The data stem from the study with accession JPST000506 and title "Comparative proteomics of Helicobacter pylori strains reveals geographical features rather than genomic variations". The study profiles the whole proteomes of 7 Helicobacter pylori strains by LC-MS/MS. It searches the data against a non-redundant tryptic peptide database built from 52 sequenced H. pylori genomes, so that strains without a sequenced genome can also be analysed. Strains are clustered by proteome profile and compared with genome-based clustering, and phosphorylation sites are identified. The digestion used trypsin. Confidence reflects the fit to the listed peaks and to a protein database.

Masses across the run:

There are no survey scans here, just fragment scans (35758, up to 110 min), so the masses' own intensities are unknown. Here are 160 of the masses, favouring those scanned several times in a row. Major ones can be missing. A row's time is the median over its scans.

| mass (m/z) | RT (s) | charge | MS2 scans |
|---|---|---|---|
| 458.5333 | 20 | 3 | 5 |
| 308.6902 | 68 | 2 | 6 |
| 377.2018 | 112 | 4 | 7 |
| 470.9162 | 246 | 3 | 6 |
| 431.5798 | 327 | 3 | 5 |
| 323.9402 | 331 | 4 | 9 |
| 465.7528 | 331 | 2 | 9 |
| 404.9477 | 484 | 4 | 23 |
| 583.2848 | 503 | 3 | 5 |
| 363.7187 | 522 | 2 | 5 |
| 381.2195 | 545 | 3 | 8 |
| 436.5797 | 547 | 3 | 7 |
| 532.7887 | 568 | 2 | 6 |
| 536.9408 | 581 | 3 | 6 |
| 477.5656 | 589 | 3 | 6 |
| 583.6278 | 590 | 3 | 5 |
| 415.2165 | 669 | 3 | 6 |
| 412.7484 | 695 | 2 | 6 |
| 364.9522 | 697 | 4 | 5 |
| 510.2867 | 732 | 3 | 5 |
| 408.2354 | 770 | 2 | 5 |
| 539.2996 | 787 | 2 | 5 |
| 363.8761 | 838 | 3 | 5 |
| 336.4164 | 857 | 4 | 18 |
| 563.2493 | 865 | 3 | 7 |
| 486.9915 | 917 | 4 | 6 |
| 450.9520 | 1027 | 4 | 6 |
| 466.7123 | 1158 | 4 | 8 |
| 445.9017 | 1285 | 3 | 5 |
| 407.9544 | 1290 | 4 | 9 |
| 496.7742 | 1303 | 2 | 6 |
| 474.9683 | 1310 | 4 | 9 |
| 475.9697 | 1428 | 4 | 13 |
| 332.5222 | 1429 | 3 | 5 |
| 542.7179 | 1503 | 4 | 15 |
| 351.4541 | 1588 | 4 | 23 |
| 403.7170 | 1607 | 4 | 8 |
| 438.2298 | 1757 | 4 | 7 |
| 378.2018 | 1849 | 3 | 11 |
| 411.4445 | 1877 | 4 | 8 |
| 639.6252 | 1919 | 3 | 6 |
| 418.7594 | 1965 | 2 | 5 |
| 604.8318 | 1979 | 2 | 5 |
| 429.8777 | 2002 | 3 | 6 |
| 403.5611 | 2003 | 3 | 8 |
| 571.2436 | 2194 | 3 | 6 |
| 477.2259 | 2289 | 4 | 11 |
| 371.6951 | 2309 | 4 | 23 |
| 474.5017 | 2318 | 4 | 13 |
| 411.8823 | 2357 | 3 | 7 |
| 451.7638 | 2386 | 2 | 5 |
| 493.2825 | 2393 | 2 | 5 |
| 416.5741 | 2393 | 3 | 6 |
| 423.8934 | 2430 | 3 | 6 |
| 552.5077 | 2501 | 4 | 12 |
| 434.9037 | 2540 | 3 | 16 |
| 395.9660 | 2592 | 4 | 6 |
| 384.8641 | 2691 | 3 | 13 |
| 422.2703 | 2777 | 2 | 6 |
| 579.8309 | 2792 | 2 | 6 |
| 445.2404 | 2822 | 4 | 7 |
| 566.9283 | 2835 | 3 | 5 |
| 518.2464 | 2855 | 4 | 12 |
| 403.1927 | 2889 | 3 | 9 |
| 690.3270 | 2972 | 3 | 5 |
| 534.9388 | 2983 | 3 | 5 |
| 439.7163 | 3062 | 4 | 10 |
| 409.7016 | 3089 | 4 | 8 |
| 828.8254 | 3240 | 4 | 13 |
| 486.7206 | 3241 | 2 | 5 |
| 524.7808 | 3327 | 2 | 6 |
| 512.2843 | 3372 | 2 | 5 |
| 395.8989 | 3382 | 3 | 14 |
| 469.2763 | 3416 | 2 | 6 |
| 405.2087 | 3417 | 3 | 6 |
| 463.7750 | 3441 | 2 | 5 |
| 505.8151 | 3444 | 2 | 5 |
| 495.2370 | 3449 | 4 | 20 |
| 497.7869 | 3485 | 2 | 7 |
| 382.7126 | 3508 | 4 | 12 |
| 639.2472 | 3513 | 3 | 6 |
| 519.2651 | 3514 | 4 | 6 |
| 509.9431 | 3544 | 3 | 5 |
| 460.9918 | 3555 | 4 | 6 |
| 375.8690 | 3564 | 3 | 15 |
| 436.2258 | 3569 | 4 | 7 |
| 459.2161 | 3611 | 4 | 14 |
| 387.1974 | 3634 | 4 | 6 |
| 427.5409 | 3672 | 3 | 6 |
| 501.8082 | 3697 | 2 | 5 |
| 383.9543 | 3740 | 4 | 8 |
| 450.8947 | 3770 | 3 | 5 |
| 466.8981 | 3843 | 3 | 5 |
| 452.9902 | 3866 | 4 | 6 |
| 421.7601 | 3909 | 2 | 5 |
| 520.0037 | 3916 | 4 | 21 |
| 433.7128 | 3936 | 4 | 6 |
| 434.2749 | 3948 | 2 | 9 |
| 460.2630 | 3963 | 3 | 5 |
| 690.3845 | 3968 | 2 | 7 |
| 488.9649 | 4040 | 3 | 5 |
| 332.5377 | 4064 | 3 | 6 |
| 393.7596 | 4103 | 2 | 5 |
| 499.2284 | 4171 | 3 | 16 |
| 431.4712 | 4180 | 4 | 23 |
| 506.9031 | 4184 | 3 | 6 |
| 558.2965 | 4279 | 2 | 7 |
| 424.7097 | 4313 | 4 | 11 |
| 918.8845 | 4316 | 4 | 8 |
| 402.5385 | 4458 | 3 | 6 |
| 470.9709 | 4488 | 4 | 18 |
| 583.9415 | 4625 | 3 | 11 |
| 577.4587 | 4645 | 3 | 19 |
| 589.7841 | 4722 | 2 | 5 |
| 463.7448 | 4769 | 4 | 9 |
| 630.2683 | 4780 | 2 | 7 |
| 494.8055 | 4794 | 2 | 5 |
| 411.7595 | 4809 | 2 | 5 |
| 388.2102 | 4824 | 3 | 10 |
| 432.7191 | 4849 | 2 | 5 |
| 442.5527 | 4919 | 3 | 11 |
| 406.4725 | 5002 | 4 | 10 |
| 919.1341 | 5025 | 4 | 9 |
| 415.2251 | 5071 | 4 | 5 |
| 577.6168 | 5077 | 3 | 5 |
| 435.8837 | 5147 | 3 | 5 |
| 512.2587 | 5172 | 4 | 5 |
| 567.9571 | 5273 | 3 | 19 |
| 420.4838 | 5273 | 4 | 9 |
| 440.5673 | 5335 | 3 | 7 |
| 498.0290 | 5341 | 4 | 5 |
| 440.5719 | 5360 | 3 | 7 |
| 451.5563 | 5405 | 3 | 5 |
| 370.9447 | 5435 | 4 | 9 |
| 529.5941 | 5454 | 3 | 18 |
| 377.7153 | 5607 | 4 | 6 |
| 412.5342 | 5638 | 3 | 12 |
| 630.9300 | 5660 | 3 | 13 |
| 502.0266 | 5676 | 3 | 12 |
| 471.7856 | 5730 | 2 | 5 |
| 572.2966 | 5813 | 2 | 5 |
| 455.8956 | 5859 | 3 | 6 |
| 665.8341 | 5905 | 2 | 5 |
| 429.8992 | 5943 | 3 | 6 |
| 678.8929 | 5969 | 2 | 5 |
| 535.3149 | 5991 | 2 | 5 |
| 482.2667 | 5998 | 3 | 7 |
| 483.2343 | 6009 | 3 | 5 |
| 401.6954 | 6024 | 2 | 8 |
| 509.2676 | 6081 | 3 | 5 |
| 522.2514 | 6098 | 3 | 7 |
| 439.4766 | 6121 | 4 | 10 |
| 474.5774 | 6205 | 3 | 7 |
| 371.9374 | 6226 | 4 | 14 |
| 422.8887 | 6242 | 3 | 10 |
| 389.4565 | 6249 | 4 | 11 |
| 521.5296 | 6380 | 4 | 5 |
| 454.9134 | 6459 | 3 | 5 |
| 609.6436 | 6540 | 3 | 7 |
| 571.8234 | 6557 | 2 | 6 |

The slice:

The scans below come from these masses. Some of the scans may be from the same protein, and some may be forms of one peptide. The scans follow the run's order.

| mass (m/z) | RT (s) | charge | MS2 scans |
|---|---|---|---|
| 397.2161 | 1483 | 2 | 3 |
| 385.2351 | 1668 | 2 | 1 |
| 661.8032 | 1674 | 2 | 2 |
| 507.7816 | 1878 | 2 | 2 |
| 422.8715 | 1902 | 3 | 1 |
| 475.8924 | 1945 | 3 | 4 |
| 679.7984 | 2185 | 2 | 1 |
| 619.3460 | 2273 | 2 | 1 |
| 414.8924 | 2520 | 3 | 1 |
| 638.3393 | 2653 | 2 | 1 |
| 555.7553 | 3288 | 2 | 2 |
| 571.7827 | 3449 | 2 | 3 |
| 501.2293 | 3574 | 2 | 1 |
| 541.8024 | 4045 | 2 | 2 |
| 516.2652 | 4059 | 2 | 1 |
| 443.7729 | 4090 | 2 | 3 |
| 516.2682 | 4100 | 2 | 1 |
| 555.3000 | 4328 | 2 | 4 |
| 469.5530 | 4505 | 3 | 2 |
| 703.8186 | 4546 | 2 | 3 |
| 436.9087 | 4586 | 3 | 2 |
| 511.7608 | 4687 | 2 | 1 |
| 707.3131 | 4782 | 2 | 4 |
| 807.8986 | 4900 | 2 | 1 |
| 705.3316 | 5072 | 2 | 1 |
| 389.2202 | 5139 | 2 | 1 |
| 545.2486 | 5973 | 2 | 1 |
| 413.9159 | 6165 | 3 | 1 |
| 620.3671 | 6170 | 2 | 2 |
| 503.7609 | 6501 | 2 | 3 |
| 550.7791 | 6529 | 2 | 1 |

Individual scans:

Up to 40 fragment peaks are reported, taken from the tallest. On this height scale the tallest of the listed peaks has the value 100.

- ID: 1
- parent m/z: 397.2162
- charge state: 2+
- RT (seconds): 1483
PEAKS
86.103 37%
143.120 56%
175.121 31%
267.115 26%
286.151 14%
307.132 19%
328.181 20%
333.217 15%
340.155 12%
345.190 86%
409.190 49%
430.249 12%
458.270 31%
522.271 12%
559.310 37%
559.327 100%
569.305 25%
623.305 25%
Proposed peptides:
1. GITLSM[Oxidation]R | 0.95
From: Aspartyl/glutamyl-tRNA(Asn/Gln) amidotransferase subunit B (gatB, O25372)
Fragment annotation: a2 = 143.120, y1 = 175.121, y3-CH4SO = 345.190, y3 = 409.190, y4-CH4SO = 458.270, y4 = 522.271

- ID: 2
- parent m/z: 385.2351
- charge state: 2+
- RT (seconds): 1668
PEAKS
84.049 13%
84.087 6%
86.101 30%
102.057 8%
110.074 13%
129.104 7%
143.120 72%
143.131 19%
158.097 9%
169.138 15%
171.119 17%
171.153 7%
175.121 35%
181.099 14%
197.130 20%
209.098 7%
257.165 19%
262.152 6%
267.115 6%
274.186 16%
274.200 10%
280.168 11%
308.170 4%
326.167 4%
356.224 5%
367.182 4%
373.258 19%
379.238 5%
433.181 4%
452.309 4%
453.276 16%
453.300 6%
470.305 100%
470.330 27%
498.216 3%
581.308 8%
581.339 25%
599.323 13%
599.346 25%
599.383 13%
Proposed peptides:
1. GIEPVVR | 0.99
From: Glutamate--tRNA ligase 1 (gltX1, P96551)
Fragment annotation: a2 = 143.120, y1 = 175.121, y2-NH3 = 257.165, y2 = 274.186, internal EPV = 326.167, y3-NH3 = 356.224, y3 = 373.258, y4-NH3 = 453.276, y4 = 470.305, y5-H2O = 581.339, y5 = 599.346

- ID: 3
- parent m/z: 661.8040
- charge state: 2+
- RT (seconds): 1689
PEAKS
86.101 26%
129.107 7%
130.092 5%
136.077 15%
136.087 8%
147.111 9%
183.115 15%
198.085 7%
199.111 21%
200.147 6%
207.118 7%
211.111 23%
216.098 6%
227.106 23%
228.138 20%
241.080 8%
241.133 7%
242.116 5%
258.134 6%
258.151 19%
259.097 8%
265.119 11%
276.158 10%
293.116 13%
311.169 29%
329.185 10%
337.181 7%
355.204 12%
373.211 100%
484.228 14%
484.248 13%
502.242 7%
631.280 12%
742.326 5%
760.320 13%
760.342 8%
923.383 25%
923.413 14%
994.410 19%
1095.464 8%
Proposed peptides:
1. LNATYEEEPEK | 0.98
From: Iron-sulfur cluster-binding protein (F7218_07615, A0A7K1P1Y3)
Fragment annotation: imm(Y) = 136.077, y1 = 147.111, internal EP-CO = 199.111, b2-NH3 = 211.111, internal EP = 227.106, b2 = 228.138, y2-H2O = 258.151, internal TY = 265.119, y2 = 276.158, internal YE = 293.116, y3-H2O = 355.204, y3 = 373.211, y4-H2O = 484.248, y4 = 502.242, y6-H2O = 742.326, y6 = 760.342, y7 = 923.413, y9 = 1095.464

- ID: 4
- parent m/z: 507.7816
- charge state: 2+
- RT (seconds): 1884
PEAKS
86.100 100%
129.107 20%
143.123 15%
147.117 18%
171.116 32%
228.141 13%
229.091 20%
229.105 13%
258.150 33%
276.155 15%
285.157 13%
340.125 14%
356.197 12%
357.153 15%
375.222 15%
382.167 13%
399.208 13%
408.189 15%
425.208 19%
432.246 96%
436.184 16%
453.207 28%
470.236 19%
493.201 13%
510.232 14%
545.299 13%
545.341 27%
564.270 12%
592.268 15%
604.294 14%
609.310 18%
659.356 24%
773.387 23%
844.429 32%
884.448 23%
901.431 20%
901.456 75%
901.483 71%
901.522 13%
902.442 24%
Proposed peptides:
1. IGANNIGVEK | 0.99
From: Large ribosomal subunit protein bL19 (rplS, P56044)
Fragment annotation: y2-H2O = 258.150, y2 = 276.155, internal NIG = 285.157, b4 = 356.197, internal GANN = 357.153, y3 = 375.222, y4 = 432.246, b5-NH3 = 453.207, b5 = 470.236, y9-NH3 = 884.448, y9 = 901.483

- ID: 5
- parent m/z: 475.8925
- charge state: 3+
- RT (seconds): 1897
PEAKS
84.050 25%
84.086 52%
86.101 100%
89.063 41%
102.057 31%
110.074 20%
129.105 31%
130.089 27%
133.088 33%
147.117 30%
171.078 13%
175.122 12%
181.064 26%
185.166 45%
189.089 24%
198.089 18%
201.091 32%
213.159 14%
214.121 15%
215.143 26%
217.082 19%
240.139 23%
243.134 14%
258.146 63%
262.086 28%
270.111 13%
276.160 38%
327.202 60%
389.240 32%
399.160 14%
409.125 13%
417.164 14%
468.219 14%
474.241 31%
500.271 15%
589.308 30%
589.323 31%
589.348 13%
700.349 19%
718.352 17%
Proposed peptides:
1. IVNM[Oxidation]M[Oxidation]SEAEIEK | 0.99
From: Cytochrome C biogenesis protein CcmH (AA977_05705, A0A1A9HF57)
Fragment annotation: y1-NH3 = 130.089, a2 = 185.166, b2 = 213.159, y2-H2O = 258.146, y2 = 276.160, b3 = 327.202, y3 = 389.240, internal NM[Oxidation]M[Oxidation] = 409.125, internal SEAE = 417.164, b4 = 474.241, y4-H2O = 500.271, y5 = 589.323, y6-H2O = 700.349, y6 = 718.352

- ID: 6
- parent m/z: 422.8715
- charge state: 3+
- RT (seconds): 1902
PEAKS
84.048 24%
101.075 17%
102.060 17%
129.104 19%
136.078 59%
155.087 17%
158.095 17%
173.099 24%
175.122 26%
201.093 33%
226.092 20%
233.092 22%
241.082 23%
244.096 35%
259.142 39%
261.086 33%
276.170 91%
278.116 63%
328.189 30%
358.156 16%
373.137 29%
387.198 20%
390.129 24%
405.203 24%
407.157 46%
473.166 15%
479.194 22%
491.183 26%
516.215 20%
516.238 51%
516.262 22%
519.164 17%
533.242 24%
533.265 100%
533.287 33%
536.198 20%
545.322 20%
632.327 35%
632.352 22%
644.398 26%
Proposed peptides:
1. YNEEVVQETR | 0.99
From: Aspartyl/glutamyl-tRNA(Asn/Gln) amidotransferase subunit B (gatB, O25372)
Fragment annotation: imm(Y) = 136.078, y1-NH3 = 158.095, y1 = 175.122, y2-NH3 = 259.142, b2-NH3 = 261.086, y2 = 276.170, b2 = 278.116, internal EVV = 328.189, internal NEE = 373.137, y3-H2O = 387.198, b3-NH3 = 390.129, y3 = 405.203, b3 = 407.157, y4-NH3 = 516.238, b4-NH3 = 519.164, y4 = 533.265, b4 = 536.198, y5 = 632.327

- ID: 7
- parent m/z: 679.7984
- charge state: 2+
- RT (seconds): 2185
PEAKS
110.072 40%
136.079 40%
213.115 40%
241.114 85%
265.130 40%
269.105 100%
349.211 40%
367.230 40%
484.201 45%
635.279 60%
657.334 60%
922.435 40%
Proposed peptides:
1. MHTNESFYTTK | 0.90
From: Glycosyltransferase family 8 protein (F7218_06430, A0A7K1P199)
Fragment annotation: imm(H) = 110.072, imm(Y) = 136.079, a2 = 241.114, b2 = 269.105, y3 = 349.211, b4 = 484.201

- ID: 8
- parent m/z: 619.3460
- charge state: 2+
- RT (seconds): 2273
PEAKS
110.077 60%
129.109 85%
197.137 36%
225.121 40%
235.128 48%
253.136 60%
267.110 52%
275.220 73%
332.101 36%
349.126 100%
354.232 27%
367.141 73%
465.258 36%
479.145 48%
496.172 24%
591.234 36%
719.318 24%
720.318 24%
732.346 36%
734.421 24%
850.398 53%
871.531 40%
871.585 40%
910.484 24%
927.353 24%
Proposed peptides:
1. NDHEIQLLKK | 0.85
From: Aminopeptidase P family protein (HG562_02295, A0AAE7P767)
Fragment annotation: b3-H2O = 349.126, b3 = 367.141, b4-NH3 = 479.145, b4 = 496.172, b6-H2O = 719.318, b7 = 850.398

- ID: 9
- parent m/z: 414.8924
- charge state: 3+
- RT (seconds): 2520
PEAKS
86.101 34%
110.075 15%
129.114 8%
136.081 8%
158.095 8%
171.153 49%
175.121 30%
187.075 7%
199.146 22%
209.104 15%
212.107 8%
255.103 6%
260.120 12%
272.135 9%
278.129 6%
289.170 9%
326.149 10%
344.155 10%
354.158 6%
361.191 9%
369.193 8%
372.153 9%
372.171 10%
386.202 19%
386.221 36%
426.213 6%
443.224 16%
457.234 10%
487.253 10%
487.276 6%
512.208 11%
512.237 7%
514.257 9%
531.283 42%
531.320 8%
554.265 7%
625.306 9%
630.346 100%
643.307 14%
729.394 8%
Proposed peptides:
1. YAHASLITPNR | 0.90
From: a variant or close relative of Bifunctional protein HldE (hldE, O25529)
Fragment annotation: imm(R) = 129.114, y1-NH3 = 158.095, y1 = 175.121, y2-NH3 = 272.135, b3-H2O = 354.158, y3-NH3 = 369.193, b3 = 372.171, y3 = 386.221, y4 = 487.253, b6-H2O = 625.306

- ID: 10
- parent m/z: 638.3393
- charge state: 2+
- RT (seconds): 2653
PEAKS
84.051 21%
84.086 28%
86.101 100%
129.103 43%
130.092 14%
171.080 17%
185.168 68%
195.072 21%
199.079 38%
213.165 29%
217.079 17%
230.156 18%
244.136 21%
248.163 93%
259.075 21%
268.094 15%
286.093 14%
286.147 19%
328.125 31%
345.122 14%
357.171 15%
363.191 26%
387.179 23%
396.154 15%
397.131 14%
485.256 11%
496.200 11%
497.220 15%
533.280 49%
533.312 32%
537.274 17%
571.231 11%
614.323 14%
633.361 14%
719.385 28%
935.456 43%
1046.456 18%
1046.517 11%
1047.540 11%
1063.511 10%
Proposed peptides:
1. IVQSESVGIDTK | 0.90
From: 3-deoxy-manno-octulosonate cytidylyltransferase (kdsB, A0A1A9H917)
Fragment annotation: y2 = 248.163, y5 = 533.280, y7 = 719.385, y9 = 935.456, y10 = 1063.511

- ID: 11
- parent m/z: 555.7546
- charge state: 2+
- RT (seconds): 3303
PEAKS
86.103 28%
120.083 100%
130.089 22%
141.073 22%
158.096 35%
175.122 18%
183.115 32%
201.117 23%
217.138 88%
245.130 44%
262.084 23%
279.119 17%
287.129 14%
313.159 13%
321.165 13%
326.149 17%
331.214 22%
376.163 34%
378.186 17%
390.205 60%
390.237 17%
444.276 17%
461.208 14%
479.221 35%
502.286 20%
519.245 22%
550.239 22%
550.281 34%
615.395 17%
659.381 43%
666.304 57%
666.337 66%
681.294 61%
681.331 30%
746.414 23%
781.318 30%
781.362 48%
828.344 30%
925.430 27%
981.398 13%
Proposed peptides:
1. NAPFMATC[Carbamidomethyl]AK | 0.90
From: 3-deoxy-manno-octulosonate cytidylyltransferase (kdsB, A0A1A9H917)
Fragment annotation: imm(F) = 120.083, y3 = 378.186, y4 = 479.221, y6 = 681.294, y8 = 925.430

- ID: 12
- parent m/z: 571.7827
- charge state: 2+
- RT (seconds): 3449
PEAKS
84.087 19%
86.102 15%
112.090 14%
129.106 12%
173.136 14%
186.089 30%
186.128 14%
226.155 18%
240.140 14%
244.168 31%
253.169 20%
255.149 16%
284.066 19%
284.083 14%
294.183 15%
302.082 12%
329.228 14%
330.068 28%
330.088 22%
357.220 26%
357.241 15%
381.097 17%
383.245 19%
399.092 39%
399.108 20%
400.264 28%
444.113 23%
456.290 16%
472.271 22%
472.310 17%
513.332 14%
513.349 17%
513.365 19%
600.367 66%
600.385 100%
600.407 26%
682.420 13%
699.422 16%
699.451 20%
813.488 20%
Proposed peptides:
1. C[Pyro-carbamidomethyl]DANVSIRPK | 0.70
From: Aspartyl/glutamyl-tRNA(Asn/Gln) amidotransferase subunit B (gatB, O25372), if the peptide is right
Fragment annotation: y2-H2O = 226.155, y2 = 244.168, a3 = 302.082, internal SIR = 357.220, y3-NH3 = 383.245, y3 = 400.264, b4 = 444.113, internal VSIR = 456.290, y4 = 513.349, y5 = 600.385, y6-NH3 = 682.420, y6 = 699.451, y7 = 813.488

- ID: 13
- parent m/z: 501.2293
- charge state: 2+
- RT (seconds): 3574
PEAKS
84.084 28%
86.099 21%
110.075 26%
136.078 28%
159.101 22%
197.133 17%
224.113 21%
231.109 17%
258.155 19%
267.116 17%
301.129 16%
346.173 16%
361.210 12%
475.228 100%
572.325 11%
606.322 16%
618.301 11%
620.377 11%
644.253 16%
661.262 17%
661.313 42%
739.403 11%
Proposed peptides:
1. [Gln->pyro-Glu]-QSAAWENGR | 0.90
From: Aspartyl/glutamyl-tRNA(Asn/Gln) amidotransferase subunit B (gatB, O25372)
Fragment annotation: y4 = 475.228, y5 = 661.313

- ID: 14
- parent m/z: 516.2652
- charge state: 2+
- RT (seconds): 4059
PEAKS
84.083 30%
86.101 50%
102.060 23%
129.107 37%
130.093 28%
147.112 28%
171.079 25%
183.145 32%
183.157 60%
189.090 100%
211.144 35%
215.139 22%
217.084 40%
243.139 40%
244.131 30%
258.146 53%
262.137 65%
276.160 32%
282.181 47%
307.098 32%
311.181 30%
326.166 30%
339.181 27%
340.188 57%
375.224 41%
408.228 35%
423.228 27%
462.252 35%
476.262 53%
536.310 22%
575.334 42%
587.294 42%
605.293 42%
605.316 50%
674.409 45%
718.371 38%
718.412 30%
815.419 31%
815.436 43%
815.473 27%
Proposed peptides:
1. SEPLETLDK | 0.90
From: Prohead core protein (C2842_07225, A0AAC8SBI2)
Fragment annotation: y1 = 147.112, a2 = 189.090, b2 = 217.084, y2-H2O = 244.131, y2 = 262.137, internal EPL = 340.188, y3 = 375.224, y7^2 = 408.228, y5-H2O = 587.294, y5 = 605.316, y6 = 718.412, y7 = 815.436

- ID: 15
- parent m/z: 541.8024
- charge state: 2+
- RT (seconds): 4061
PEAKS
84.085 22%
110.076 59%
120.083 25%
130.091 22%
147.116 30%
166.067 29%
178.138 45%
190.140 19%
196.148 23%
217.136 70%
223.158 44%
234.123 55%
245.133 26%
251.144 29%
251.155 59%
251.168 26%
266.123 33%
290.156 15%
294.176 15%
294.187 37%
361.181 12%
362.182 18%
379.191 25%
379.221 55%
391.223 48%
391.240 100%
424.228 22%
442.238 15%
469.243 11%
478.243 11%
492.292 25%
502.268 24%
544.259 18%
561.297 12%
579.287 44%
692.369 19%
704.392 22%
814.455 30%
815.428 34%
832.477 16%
Proposed peptides:
1. LHQIAEPFK | 0.99
From: a variant or close relative of Glycosyltransferase family 8 protein (F7218_06430, A0A7K1P199)
Fragment annotation: imm(F) = 120.083, a2 = 223.158, b2 = 251.155, y2 = 294.176, b3-NH3 = 362.182, y3 = 391.240, b4 = 492.292, y4-H2O = 502.268, b6 = 692.369, y6 = 704.392, y7-H2O = 814.455, y7-NH3 = 815.428

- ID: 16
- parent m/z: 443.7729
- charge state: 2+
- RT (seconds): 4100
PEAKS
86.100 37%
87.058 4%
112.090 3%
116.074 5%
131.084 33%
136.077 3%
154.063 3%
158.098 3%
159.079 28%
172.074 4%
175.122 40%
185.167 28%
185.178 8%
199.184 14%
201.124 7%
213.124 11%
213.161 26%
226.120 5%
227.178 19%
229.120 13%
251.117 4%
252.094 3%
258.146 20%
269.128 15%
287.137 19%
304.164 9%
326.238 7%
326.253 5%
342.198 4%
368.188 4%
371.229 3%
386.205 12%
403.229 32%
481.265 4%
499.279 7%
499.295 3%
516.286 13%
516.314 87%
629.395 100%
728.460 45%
Proposed peptides:
1. SAVILVER | 0.99
From: Small ribosomal subunit protein uS17 (rpsQ, P66449)
Fragment annotation: b2 = 159.079, y1 = 175.122, internal VI-CO = 185.167, internal VE-CO = 201.124, internal VI = 213.161, internal IL = 227.178, internal VE = 229.120, b3 = 258.146, y2-NH3 = 287.137, y2 = 304.164, b4 = 371.229, y3-NH3 = 386.205, y3 = 403.229, y4-NH3 = 499.295, y4 = 516.314, y5 = 629.395, y6 = 728.460

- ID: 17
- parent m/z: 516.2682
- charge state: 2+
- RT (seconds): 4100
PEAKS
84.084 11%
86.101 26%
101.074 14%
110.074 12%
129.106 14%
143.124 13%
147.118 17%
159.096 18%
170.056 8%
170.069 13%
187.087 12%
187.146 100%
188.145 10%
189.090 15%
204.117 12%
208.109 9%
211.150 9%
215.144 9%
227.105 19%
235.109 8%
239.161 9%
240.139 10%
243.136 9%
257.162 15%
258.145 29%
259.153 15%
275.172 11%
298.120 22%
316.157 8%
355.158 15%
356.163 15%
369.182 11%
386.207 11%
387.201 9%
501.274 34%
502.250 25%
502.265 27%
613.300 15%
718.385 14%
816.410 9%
Proposed peptides:
1. SEPLETLDK | 0.55
2. SGIELEQQK | 0.05
From: Prohead core protein (C2842_07225, A0AAC8SBI2), if the peptide is right
Fragment annotation, assuming the first: a2 = 189.090, y6 = 718.385

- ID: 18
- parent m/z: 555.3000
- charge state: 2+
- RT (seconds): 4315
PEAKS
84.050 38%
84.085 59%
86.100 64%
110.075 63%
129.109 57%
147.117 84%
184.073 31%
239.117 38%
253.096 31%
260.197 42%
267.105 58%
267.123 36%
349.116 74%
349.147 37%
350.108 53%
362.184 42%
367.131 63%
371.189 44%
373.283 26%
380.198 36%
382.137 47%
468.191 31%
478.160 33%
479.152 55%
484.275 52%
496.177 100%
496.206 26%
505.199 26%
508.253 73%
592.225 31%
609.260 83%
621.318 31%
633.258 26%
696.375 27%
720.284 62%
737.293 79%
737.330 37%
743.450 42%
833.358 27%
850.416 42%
Compared with scan 8, the neutral mass is about 128.09 Da lighter. Recurring here: that scan's b3, b4 and b7.
Proposed peptides:
1. NDHEIQLLK | 0.98
From: Aminopeptidase P family protein (HG562_02295, A0AAE7P767)
Fragment annotation: y2 = 260.197, b3-NH3 = 350.108, b3 = 367.131, y3 = 373.283, internal DHE = 382.137, b4-H2O = 478.160, b4-NH3 = 479.152, internal EIQL = 484.275, b4 = 496.177, internal HEIQ = 508.253, b5-NH3 = 592.225, b5 = 609.260, b6-NH3 = 720.284, b6 = 737.330, b7 = 850.416

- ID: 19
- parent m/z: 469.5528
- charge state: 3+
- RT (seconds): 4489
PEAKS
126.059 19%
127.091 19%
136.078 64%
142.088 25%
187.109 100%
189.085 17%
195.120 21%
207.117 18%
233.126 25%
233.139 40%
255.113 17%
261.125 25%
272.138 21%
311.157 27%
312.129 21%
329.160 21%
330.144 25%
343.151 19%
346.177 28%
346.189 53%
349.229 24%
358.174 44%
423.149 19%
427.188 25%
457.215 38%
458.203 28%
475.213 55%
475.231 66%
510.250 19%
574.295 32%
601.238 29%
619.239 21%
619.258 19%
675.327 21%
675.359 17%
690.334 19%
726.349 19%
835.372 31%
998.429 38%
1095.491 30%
Proposed peptides:
1. DVPPYC[Carbamidomethyl]TVEGNR | 0.99
From: Acyl-[acyl-carrier-protein]--UDP-N-acetylglucosamine O-acyltransferase (lpxA, Q9ZJL7)
Fragment annotation: imm(Y) = 136.078, a2 = 187.109, internal PY = 261.125, y2-NH3 = 272.138, y3-NH3 = 329.160, y3 = 346.189, internal PPY = 358.174, y4-H2O = 457.215, y4-NH3 = 458.203, y4 = 475.231, y5 = 574.295, internal PPYC[Carbamidomethyl]T = 619.258, y7 = 835.372, y8 = 998.429, y9 = 1095.491

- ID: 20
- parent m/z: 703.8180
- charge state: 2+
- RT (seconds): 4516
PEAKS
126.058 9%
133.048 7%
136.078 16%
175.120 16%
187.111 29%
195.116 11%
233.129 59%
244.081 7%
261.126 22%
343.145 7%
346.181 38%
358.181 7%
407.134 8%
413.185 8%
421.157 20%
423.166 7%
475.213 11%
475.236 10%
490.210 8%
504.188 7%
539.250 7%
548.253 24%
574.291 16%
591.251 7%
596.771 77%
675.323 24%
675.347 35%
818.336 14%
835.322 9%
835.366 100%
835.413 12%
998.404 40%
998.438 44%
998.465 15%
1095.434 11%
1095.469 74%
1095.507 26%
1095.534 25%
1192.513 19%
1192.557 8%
The same neutral mass as scan 19, in a different charge state and at about the same time. Shared peaks include scan 19's y3, y5, y7, y8 and y9.
Proposed peptides:
1. DVPPYC[Carbamidomethyl]TVEGNR | 0.99
From: Acyl-[acyl-carrier-protein]--UDP-N-acetylglucosamine O-acyltransferase (lpxA, Q9ZJL7)
Fragment annotation: imm(Y) = 136.078, y1 = 175.120, a2 = 187.111, internal PP = 195.116, internal PY-CO = 233.129, internal PY = 261.126, y3 = 346.181, internal PPY = 358.181, internal PYC[Carbamidomethyl] = 421.157, y9-H2O^2 = 539.250, y9^2 = 548.253, y5 = 574.291, y10^2 = 596.771, y6 = 675.347, y7-NH3 = 818.336, y7 = 835.366, y8 = 998.438, y9 = 1095.507, y10 = 1192.557

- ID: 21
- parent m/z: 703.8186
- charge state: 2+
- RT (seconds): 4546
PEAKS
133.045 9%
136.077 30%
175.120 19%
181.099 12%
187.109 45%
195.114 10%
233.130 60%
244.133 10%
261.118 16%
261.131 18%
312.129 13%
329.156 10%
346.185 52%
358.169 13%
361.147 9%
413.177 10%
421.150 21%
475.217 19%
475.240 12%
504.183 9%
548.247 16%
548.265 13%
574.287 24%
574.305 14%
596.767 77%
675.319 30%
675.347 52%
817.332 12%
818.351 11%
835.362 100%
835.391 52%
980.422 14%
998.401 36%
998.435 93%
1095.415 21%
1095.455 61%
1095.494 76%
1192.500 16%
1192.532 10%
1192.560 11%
The same precursor as scan 20. Shared peaks include scan 20's y5, y6, y7, y8, y9, y9^2, y10 and y10^2.
Proposed peptides:
1. DVPPYC[Carbamidomethyl]TVEGNR | 0.99
From: Acyl-[acyl-carrier-protein]--UDP-N-acetylglucosamine O-acyltransferase (lpxA, Q9ZJL7)
Fragment annotation: imm(Y) = 136.077, y1 = 175.120, a2 = 187.109, internal PP = 195.114, y3-NH3 = 329.156, y3 = 346.185, y4 = 475.217, y9^2 = 548.247, y5 = 574.287, y10^2 = 596.767, y6 = 675.347, y7-NH3 = 818.351, y7 = 835.362, y8-H2O = 980.422, y8 = 998.435, y9 = 1095.494, y10 = 1192.532

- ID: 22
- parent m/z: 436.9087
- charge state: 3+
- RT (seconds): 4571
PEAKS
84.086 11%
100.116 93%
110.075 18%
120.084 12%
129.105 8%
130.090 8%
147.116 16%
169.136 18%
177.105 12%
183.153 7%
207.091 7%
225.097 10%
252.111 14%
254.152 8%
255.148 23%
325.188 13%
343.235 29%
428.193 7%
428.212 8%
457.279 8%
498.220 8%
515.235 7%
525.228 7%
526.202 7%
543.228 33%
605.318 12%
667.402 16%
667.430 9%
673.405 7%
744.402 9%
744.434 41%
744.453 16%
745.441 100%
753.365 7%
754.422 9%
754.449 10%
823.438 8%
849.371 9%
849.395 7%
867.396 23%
Proposed peptides:
1. VGFNHSPINPVK | 0.99
From: Outer membrane beta-barrel protein HofC (hofC, A0A0T6M6C4)
Fragment annotation: imm(F) = 120.084, a2 = 129.105, y1 = 147.116, y3 = 343.235, y4 = 457.279, y11^2 = 605.318, y6 = 667.402, y7 = 754.449

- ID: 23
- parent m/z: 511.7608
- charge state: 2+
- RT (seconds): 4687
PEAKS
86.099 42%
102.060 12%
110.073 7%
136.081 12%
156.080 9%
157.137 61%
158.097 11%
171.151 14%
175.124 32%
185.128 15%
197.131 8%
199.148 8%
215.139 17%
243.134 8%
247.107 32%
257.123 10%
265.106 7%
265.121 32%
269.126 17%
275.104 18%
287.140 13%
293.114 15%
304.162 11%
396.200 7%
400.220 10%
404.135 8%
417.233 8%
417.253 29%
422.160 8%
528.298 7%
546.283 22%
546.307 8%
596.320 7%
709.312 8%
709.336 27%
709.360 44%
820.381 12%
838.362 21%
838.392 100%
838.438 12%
Proposed peptides:
1. AIEYEIER | 0.99
From: Aspartyl/glutamyl-tRNA(Asn/Gln) amidotransferase subunit B (gatB, O25372)
Fragment annotation: imm(L/I) = 86.099, a2 = 157.137, b2 = 185.128, internal IE-CO = 215.139, internal IE = 243.134, internal EY-H2O = 275.104, y2-NH3 = 287.140, internal EY = 293.114, y2 = 304.162, y3-NH3 = 400.220, y3 = 417.253, y4 = 546.283, y5 = 709.360, y6-H2O = 820.381, y6 = 838.392

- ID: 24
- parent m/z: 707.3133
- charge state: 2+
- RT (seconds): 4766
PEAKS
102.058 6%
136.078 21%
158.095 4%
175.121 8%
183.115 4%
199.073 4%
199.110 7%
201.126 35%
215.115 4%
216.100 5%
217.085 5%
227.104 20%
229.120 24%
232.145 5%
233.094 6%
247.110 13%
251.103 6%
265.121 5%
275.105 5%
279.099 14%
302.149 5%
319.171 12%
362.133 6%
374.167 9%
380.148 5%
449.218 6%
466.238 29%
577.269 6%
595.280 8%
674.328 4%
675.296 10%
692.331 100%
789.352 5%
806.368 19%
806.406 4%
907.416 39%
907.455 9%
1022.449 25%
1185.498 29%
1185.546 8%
Proposed peptides:
1. VEYDTNPEFSGR | 0.99
From: Outer membrane beta-barrel protein HofC (hofC, A0A0T6M6C4)
Fragment annotation: imm(Y) = 136.078, y1-NH3 = 158.095, y1 = 175.121, a2 = 201.126, y2-NH3 = 215.115, b2 = 229.120, y3-NH3 = 302.149, y3 = 319.171, b3-H2O = 374.167, y4-NH3 = 449.218, y4 = 466.238, y5-H2O = 577.269, y5 = 595.280, y6-H2O = 674.328, y6-NH3 = 675.296, y6 = 692.331, y7-NH3 = 789.352, y7 = 806.368, y8 = 907.416, y9 = 1022.449, y10 = 1185.498

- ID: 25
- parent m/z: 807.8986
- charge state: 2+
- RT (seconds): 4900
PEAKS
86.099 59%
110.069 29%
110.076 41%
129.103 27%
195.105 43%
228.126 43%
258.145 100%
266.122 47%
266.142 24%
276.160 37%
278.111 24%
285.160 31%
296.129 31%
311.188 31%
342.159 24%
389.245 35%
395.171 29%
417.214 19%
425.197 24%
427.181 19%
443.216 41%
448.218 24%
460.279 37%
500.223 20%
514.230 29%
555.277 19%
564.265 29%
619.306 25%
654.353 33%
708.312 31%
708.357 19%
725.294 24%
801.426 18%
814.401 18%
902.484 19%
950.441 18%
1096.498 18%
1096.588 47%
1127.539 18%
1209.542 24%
Proposed peptides:
1. AGLNYGHTFGHAIEK | 0.90
From: 3-dehydroquinate synthase (aroB, A0AAE7ANP7)
Fragment annotation: imm(L/I) = 86.099, imm(H) = 110.069, y1-H2O = 129.103, y2-H2O = 258.145, y2 = 276.160, internal GLN = 285.160, internal FGH = 342.159, y3 = 389.245, y4 = 460.279, y6 = 654.353, y7 = 801.426, b8 = 814.401, y8 = 902.484, b12-NH3 = 1209.542

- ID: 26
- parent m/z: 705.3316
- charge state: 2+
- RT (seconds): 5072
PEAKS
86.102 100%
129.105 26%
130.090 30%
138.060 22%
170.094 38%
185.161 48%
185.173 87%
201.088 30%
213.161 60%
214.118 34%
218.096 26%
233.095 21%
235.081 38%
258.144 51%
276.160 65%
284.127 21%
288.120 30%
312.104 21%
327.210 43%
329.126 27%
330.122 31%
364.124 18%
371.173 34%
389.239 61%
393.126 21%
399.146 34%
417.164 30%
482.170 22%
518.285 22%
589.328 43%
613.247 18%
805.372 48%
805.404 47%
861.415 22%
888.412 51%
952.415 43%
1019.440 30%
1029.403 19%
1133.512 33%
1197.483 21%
Relative to scan 5, the neutral mass is about 16.01 Da lighter. The peaks in common include that scan's b2, b3, y2, y3 and y5.
Proposed peptides:
1. IVNMM[Oxidation]SEAEIEK | 0.65
2. IVNM[Oxidation]MSEAEIEK | 0.35
From: Cytochrome C biogenesis protein CcmH (AA977_05705, A0A1A9HF57)
Fragment annotation, assuming the first: y1-H2O = 129.105, a2 = 185.161, b2 = 213.161, y2-H2O = 258.144, y2 = 276.160, internal SEA = 288.120, b3 = 327.210, y3 = 389.239, internal NMM[Oxidation] = 393.126, internal SEAE = 417.164, y4 = 518.285, y5 = 589.328, y7 = 805.404, y8 = 952.415

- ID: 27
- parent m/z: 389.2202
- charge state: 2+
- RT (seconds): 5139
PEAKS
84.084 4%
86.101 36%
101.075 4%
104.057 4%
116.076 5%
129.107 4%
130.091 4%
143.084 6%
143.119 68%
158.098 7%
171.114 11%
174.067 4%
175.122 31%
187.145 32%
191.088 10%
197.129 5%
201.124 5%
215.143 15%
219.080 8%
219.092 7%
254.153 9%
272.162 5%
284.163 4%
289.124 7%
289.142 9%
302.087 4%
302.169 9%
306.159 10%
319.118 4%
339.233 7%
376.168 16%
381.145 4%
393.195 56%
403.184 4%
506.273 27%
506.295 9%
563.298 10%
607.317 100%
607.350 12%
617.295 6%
Proposed peptides:
1. GITLSMR | 0.98
From: Aspartyl/glutamyl-tRNA(Asn/Gln) amidotransferase subunit B (gatB, O25372)
Fragment annotation: a2 = 143.119, b2 = 171.114, internal LS = 201.124, internal SM = 219.080, b3-H2O = 254.153, b3 = 272.162, y2 = 306.159, y3-NH3 = 376.168, y3 = 393.195, y4 = 506.273, y5 = 607.317

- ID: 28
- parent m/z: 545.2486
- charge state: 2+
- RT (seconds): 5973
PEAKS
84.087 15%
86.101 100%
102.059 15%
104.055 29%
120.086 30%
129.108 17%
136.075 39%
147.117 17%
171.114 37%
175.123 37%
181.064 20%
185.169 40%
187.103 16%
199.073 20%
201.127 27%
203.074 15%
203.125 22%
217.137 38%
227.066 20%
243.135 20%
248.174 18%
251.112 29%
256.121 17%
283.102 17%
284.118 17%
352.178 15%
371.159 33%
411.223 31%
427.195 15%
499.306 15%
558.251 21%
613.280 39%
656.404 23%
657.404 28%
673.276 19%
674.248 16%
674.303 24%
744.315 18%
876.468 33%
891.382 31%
Proposed peptides:
1. TPFMSDYTK | 0.99
From: Glycosyltransferase family 8 protein (F7218_06430, A0A7K1P199)
Fragment annotation: imm(M) = 104.055, imm(Y) = 136.075, a2 = 171.114, y3 = 411.223, y5 = 613.280, y6 = 744.315, y7 = 891.382

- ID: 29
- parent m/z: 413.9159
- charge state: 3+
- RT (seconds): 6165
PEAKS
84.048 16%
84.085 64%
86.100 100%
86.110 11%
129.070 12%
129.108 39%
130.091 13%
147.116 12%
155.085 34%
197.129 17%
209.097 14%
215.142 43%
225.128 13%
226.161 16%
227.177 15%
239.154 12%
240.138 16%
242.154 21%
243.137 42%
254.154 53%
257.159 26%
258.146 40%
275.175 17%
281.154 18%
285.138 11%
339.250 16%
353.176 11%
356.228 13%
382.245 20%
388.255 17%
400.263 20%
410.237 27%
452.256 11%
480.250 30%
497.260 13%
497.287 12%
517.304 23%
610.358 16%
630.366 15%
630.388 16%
Proposed peptides:
1. DKPGVILEIQK | 0.90
From: Acriflavin resistance protein (BB432_06425, A0AAX0RJK8)
Fragment annotation: imm(L/I) = 86.100, y1 = 147.116, b5-H2O^2 = 240.138, y2-NH3 = 258.146, y2 = 275.175, y3 = 388.255, b5-NH3 = 480.250, y4 = 517.304, b6 = 610.358, y5 = 630.388

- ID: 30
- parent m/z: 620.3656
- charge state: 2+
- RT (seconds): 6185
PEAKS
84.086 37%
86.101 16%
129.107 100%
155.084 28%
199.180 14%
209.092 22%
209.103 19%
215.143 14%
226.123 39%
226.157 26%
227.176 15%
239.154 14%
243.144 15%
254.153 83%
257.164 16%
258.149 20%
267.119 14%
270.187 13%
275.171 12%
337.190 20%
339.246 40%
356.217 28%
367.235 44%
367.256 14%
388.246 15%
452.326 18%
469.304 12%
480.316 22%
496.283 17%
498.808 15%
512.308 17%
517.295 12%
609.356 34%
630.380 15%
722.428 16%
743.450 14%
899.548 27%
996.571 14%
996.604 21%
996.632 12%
The same neutral mass as scan 29, at another charge and at about the same time. Shared peaks include that scan's y2, y4 and y5.
Proposed peptides:
1. DKPGVILEIQK | 0.99
From: Acriflavin resistance protein (BB432_06425, A0AAX0RJK8)
Fragment annotation: y2-NH3 = 258.149, y2 = 275.171, y9^2 = 498.808, y4 = 517.295, y5 = 630.380, y8 = 899.548, y9 = 996.604

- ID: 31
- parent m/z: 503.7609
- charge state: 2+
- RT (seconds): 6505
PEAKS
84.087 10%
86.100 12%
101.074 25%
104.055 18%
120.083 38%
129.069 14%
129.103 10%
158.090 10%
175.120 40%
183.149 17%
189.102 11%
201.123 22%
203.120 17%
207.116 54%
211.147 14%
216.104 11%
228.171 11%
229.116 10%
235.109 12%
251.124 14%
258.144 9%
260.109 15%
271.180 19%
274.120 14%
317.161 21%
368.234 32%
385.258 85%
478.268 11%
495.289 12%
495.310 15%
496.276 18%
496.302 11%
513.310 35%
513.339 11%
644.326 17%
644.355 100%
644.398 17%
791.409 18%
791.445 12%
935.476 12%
Proposed peptides:
1. AGSFMQPLR | 0.99
From: Glutamate--tRNA ligase 1 (gltX1, P96551)
Fragment annotation: imm(M) = 104.055, imm(F) = 120.083, y1-NH3 = 158.090, y1 = 175.120, internal SF = 235.109, y2-NH3 = 271.180, y3-NH3 = 368.234, y3 = 385.258, y4 = 513.310, y5 = 644.355, y6 = 791.409, y8 = 935.476

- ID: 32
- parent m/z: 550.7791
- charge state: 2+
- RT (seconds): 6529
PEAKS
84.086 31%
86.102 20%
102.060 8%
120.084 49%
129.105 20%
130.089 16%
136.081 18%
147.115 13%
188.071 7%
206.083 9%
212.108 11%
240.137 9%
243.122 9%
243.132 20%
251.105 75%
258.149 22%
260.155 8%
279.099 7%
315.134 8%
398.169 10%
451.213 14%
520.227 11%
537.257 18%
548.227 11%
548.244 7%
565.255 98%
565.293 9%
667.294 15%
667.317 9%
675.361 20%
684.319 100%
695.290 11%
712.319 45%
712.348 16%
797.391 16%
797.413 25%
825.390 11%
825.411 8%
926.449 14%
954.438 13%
Proposed peptides:
1. RMYNFLEK | 0.95
From: Large ribosomal subunit protein uL5 (rplE, P56033)
Fragment annotation: y1 = 147.115, y2-H2O = 258.149, a2 = 260.155, b3 = 451.213, a4 = 537.257, b4-NH3 = 548.227, b4 = 565.255, b5-NH3 = 695.290, b5 = 712.319, a6 = 797.413, b6 = 825.411, y7-H2O = 926.449, b7 = 954.438

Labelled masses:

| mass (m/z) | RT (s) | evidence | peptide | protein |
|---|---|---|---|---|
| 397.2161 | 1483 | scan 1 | GITLSM[Oxidation]R | gatB |
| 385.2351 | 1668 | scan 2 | GIEPVVR | gltX1 |
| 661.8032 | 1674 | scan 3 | LNATYEEEPEK | Iron-sulfur cluster-binding protein (A0A7K1P1Y3) |
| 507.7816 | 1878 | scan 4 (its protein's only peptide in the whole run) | IGANNIGVEK | rplS (rests on one peptide) |
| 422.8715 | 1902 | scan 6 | YNEEVVQETR | gatB |
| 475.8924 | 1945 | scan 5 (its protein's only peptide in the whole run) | IVNM[Oxidation]M[Oxidation]SEAEIEK | Cytochrome C biogenesis protein CcmH (A0A1A9HF57) (rests on one peptide) |
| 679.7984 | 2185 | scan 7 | MHTNESFYTTK | Glycosyltransferase family 8 protein (A0A7K1P199) |
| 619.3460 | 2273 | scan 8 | NDHEIQLLKK | Aminopeptidase P family protein (A0AAE7P767) |
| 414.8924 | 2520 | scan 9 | YAHASLITPNR | a variant or close relative of hldE |
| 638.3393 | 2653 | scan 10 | IVQSESVGIDTK | kdsB |
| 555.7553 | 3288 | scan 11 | NAPFMATC[Carbamidomethyl]AK | kdsB |
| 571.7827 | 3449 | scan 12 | C[Pyro-carbamidomethyl]DANVSIRPK (uncertain) | gatB, if the peptide is right |
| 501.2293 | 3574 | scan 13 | [Gln->pyro-Glu]-QSAAWENGR | gatB |
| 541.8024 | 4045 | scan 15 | LHQIAEPFK | a variant or close relative of Glycosyltransferase family 8 protein (A0A7K1P199) |
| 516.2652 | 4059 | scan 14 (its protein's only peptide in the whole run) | SEPLETLDK | Prohead core protein (A0AAC8SBI2) (rests on one peptide) |
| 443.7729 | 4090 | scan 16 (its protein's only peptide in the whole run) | SAVILVER | rpsQ (rests on one peptide) |
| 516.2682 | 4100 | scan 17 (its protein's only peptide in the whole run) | SEPLETLDK (uncertain) | Prohead core protein (A0AAC8SBI2), if the peptide is right (rests on one peptide) |
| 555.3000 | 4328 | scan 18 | NDHEIQLLK | Aminopeptidase P family protein (A0AAE7P767) |
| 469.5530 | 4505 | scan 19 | DVPPYC[Carbamidomethyl]TVEGNR | lpxA |
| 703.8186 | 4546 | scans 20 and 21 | DVPPYC[Carbamidomethyl]TVEGNR | lpxA |
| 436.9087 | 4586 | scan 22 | VGFNHSPINPVK | hofC |
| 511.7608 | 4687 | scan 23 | AIEYEIER | gatB |
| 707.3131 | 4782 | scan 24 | VEYDTNPEFSGR | hofC |
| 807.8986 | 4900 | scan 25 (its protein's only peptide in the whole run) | AGLNYGHTFGHAIEK | aroB (rests on one peptide) |
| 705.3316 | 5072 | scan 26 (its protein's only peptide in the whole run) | IVNMM[Oxidation]SEAEIEK (site uncertain) | Cytochrome C biogenesis protein CcmH (A0A1A9HF57) (rests on one peptide) |
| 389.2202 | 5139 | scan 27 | GITLSMR | gatB |
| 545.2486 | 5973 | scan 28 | TPFMSDYTK | Glycosyltransferase family 8 protein (A0A7K1P199) |
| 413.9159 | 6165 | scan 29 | DKPGVILEIQK | Acriflavin resistance protein (A0AAX0RJK8) |
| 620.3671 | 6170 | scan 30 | DKPGVILEIQK | Acriflavin resistance protein (A0AAX0RJK8) |
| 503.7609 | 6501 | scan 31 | AGSFMQPLR | gltX1 |
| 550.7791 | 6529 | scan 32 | RMYNFLEK | rplE |

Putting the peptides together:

- Scans 1, 6, 13, 23 and 27: 4 peptides of Aspartyl/glutamyl-tRNA(Asn/Gln) amidotransferase subunit B (gatB, O25372). These scans cover residues 223-249 and 256-262 of its 474 residues. Scan 12 may belong here too.
- Scans 2 and 31: 2 peptides of Glutamate--tRNA ligase 1 (gltX1, P96551). These scans cover residues 136-142 and 421-429 of its 463 residues.
- Scans 7, 15 and 28: 3 peptides of Glycosyltransferase family 8 protein (F7218_06430, A0A7K1P199) or of its close relatives.
- Scans 8 and 18: 2 peptides of Aminopeptidase P family protein (HG562_02295, A0AAE7P767). These scans cover residues 125-134 of its 357 residues.
- Scans 10 and 11: 2 peptides of 3-deoxy-manno-octulosonate cytidylyltransferase (kdsB, A0A1A9H917). These scans cover residues 113-122 and 215-226 of its 243 residues.
- Scans 22 and 24: 2 peptides of Outer membrane beta-barrel protein HofC (hofC, A0A0T6M6C4). These scans cover residues 44-55 and 285-296 of its 528 residues.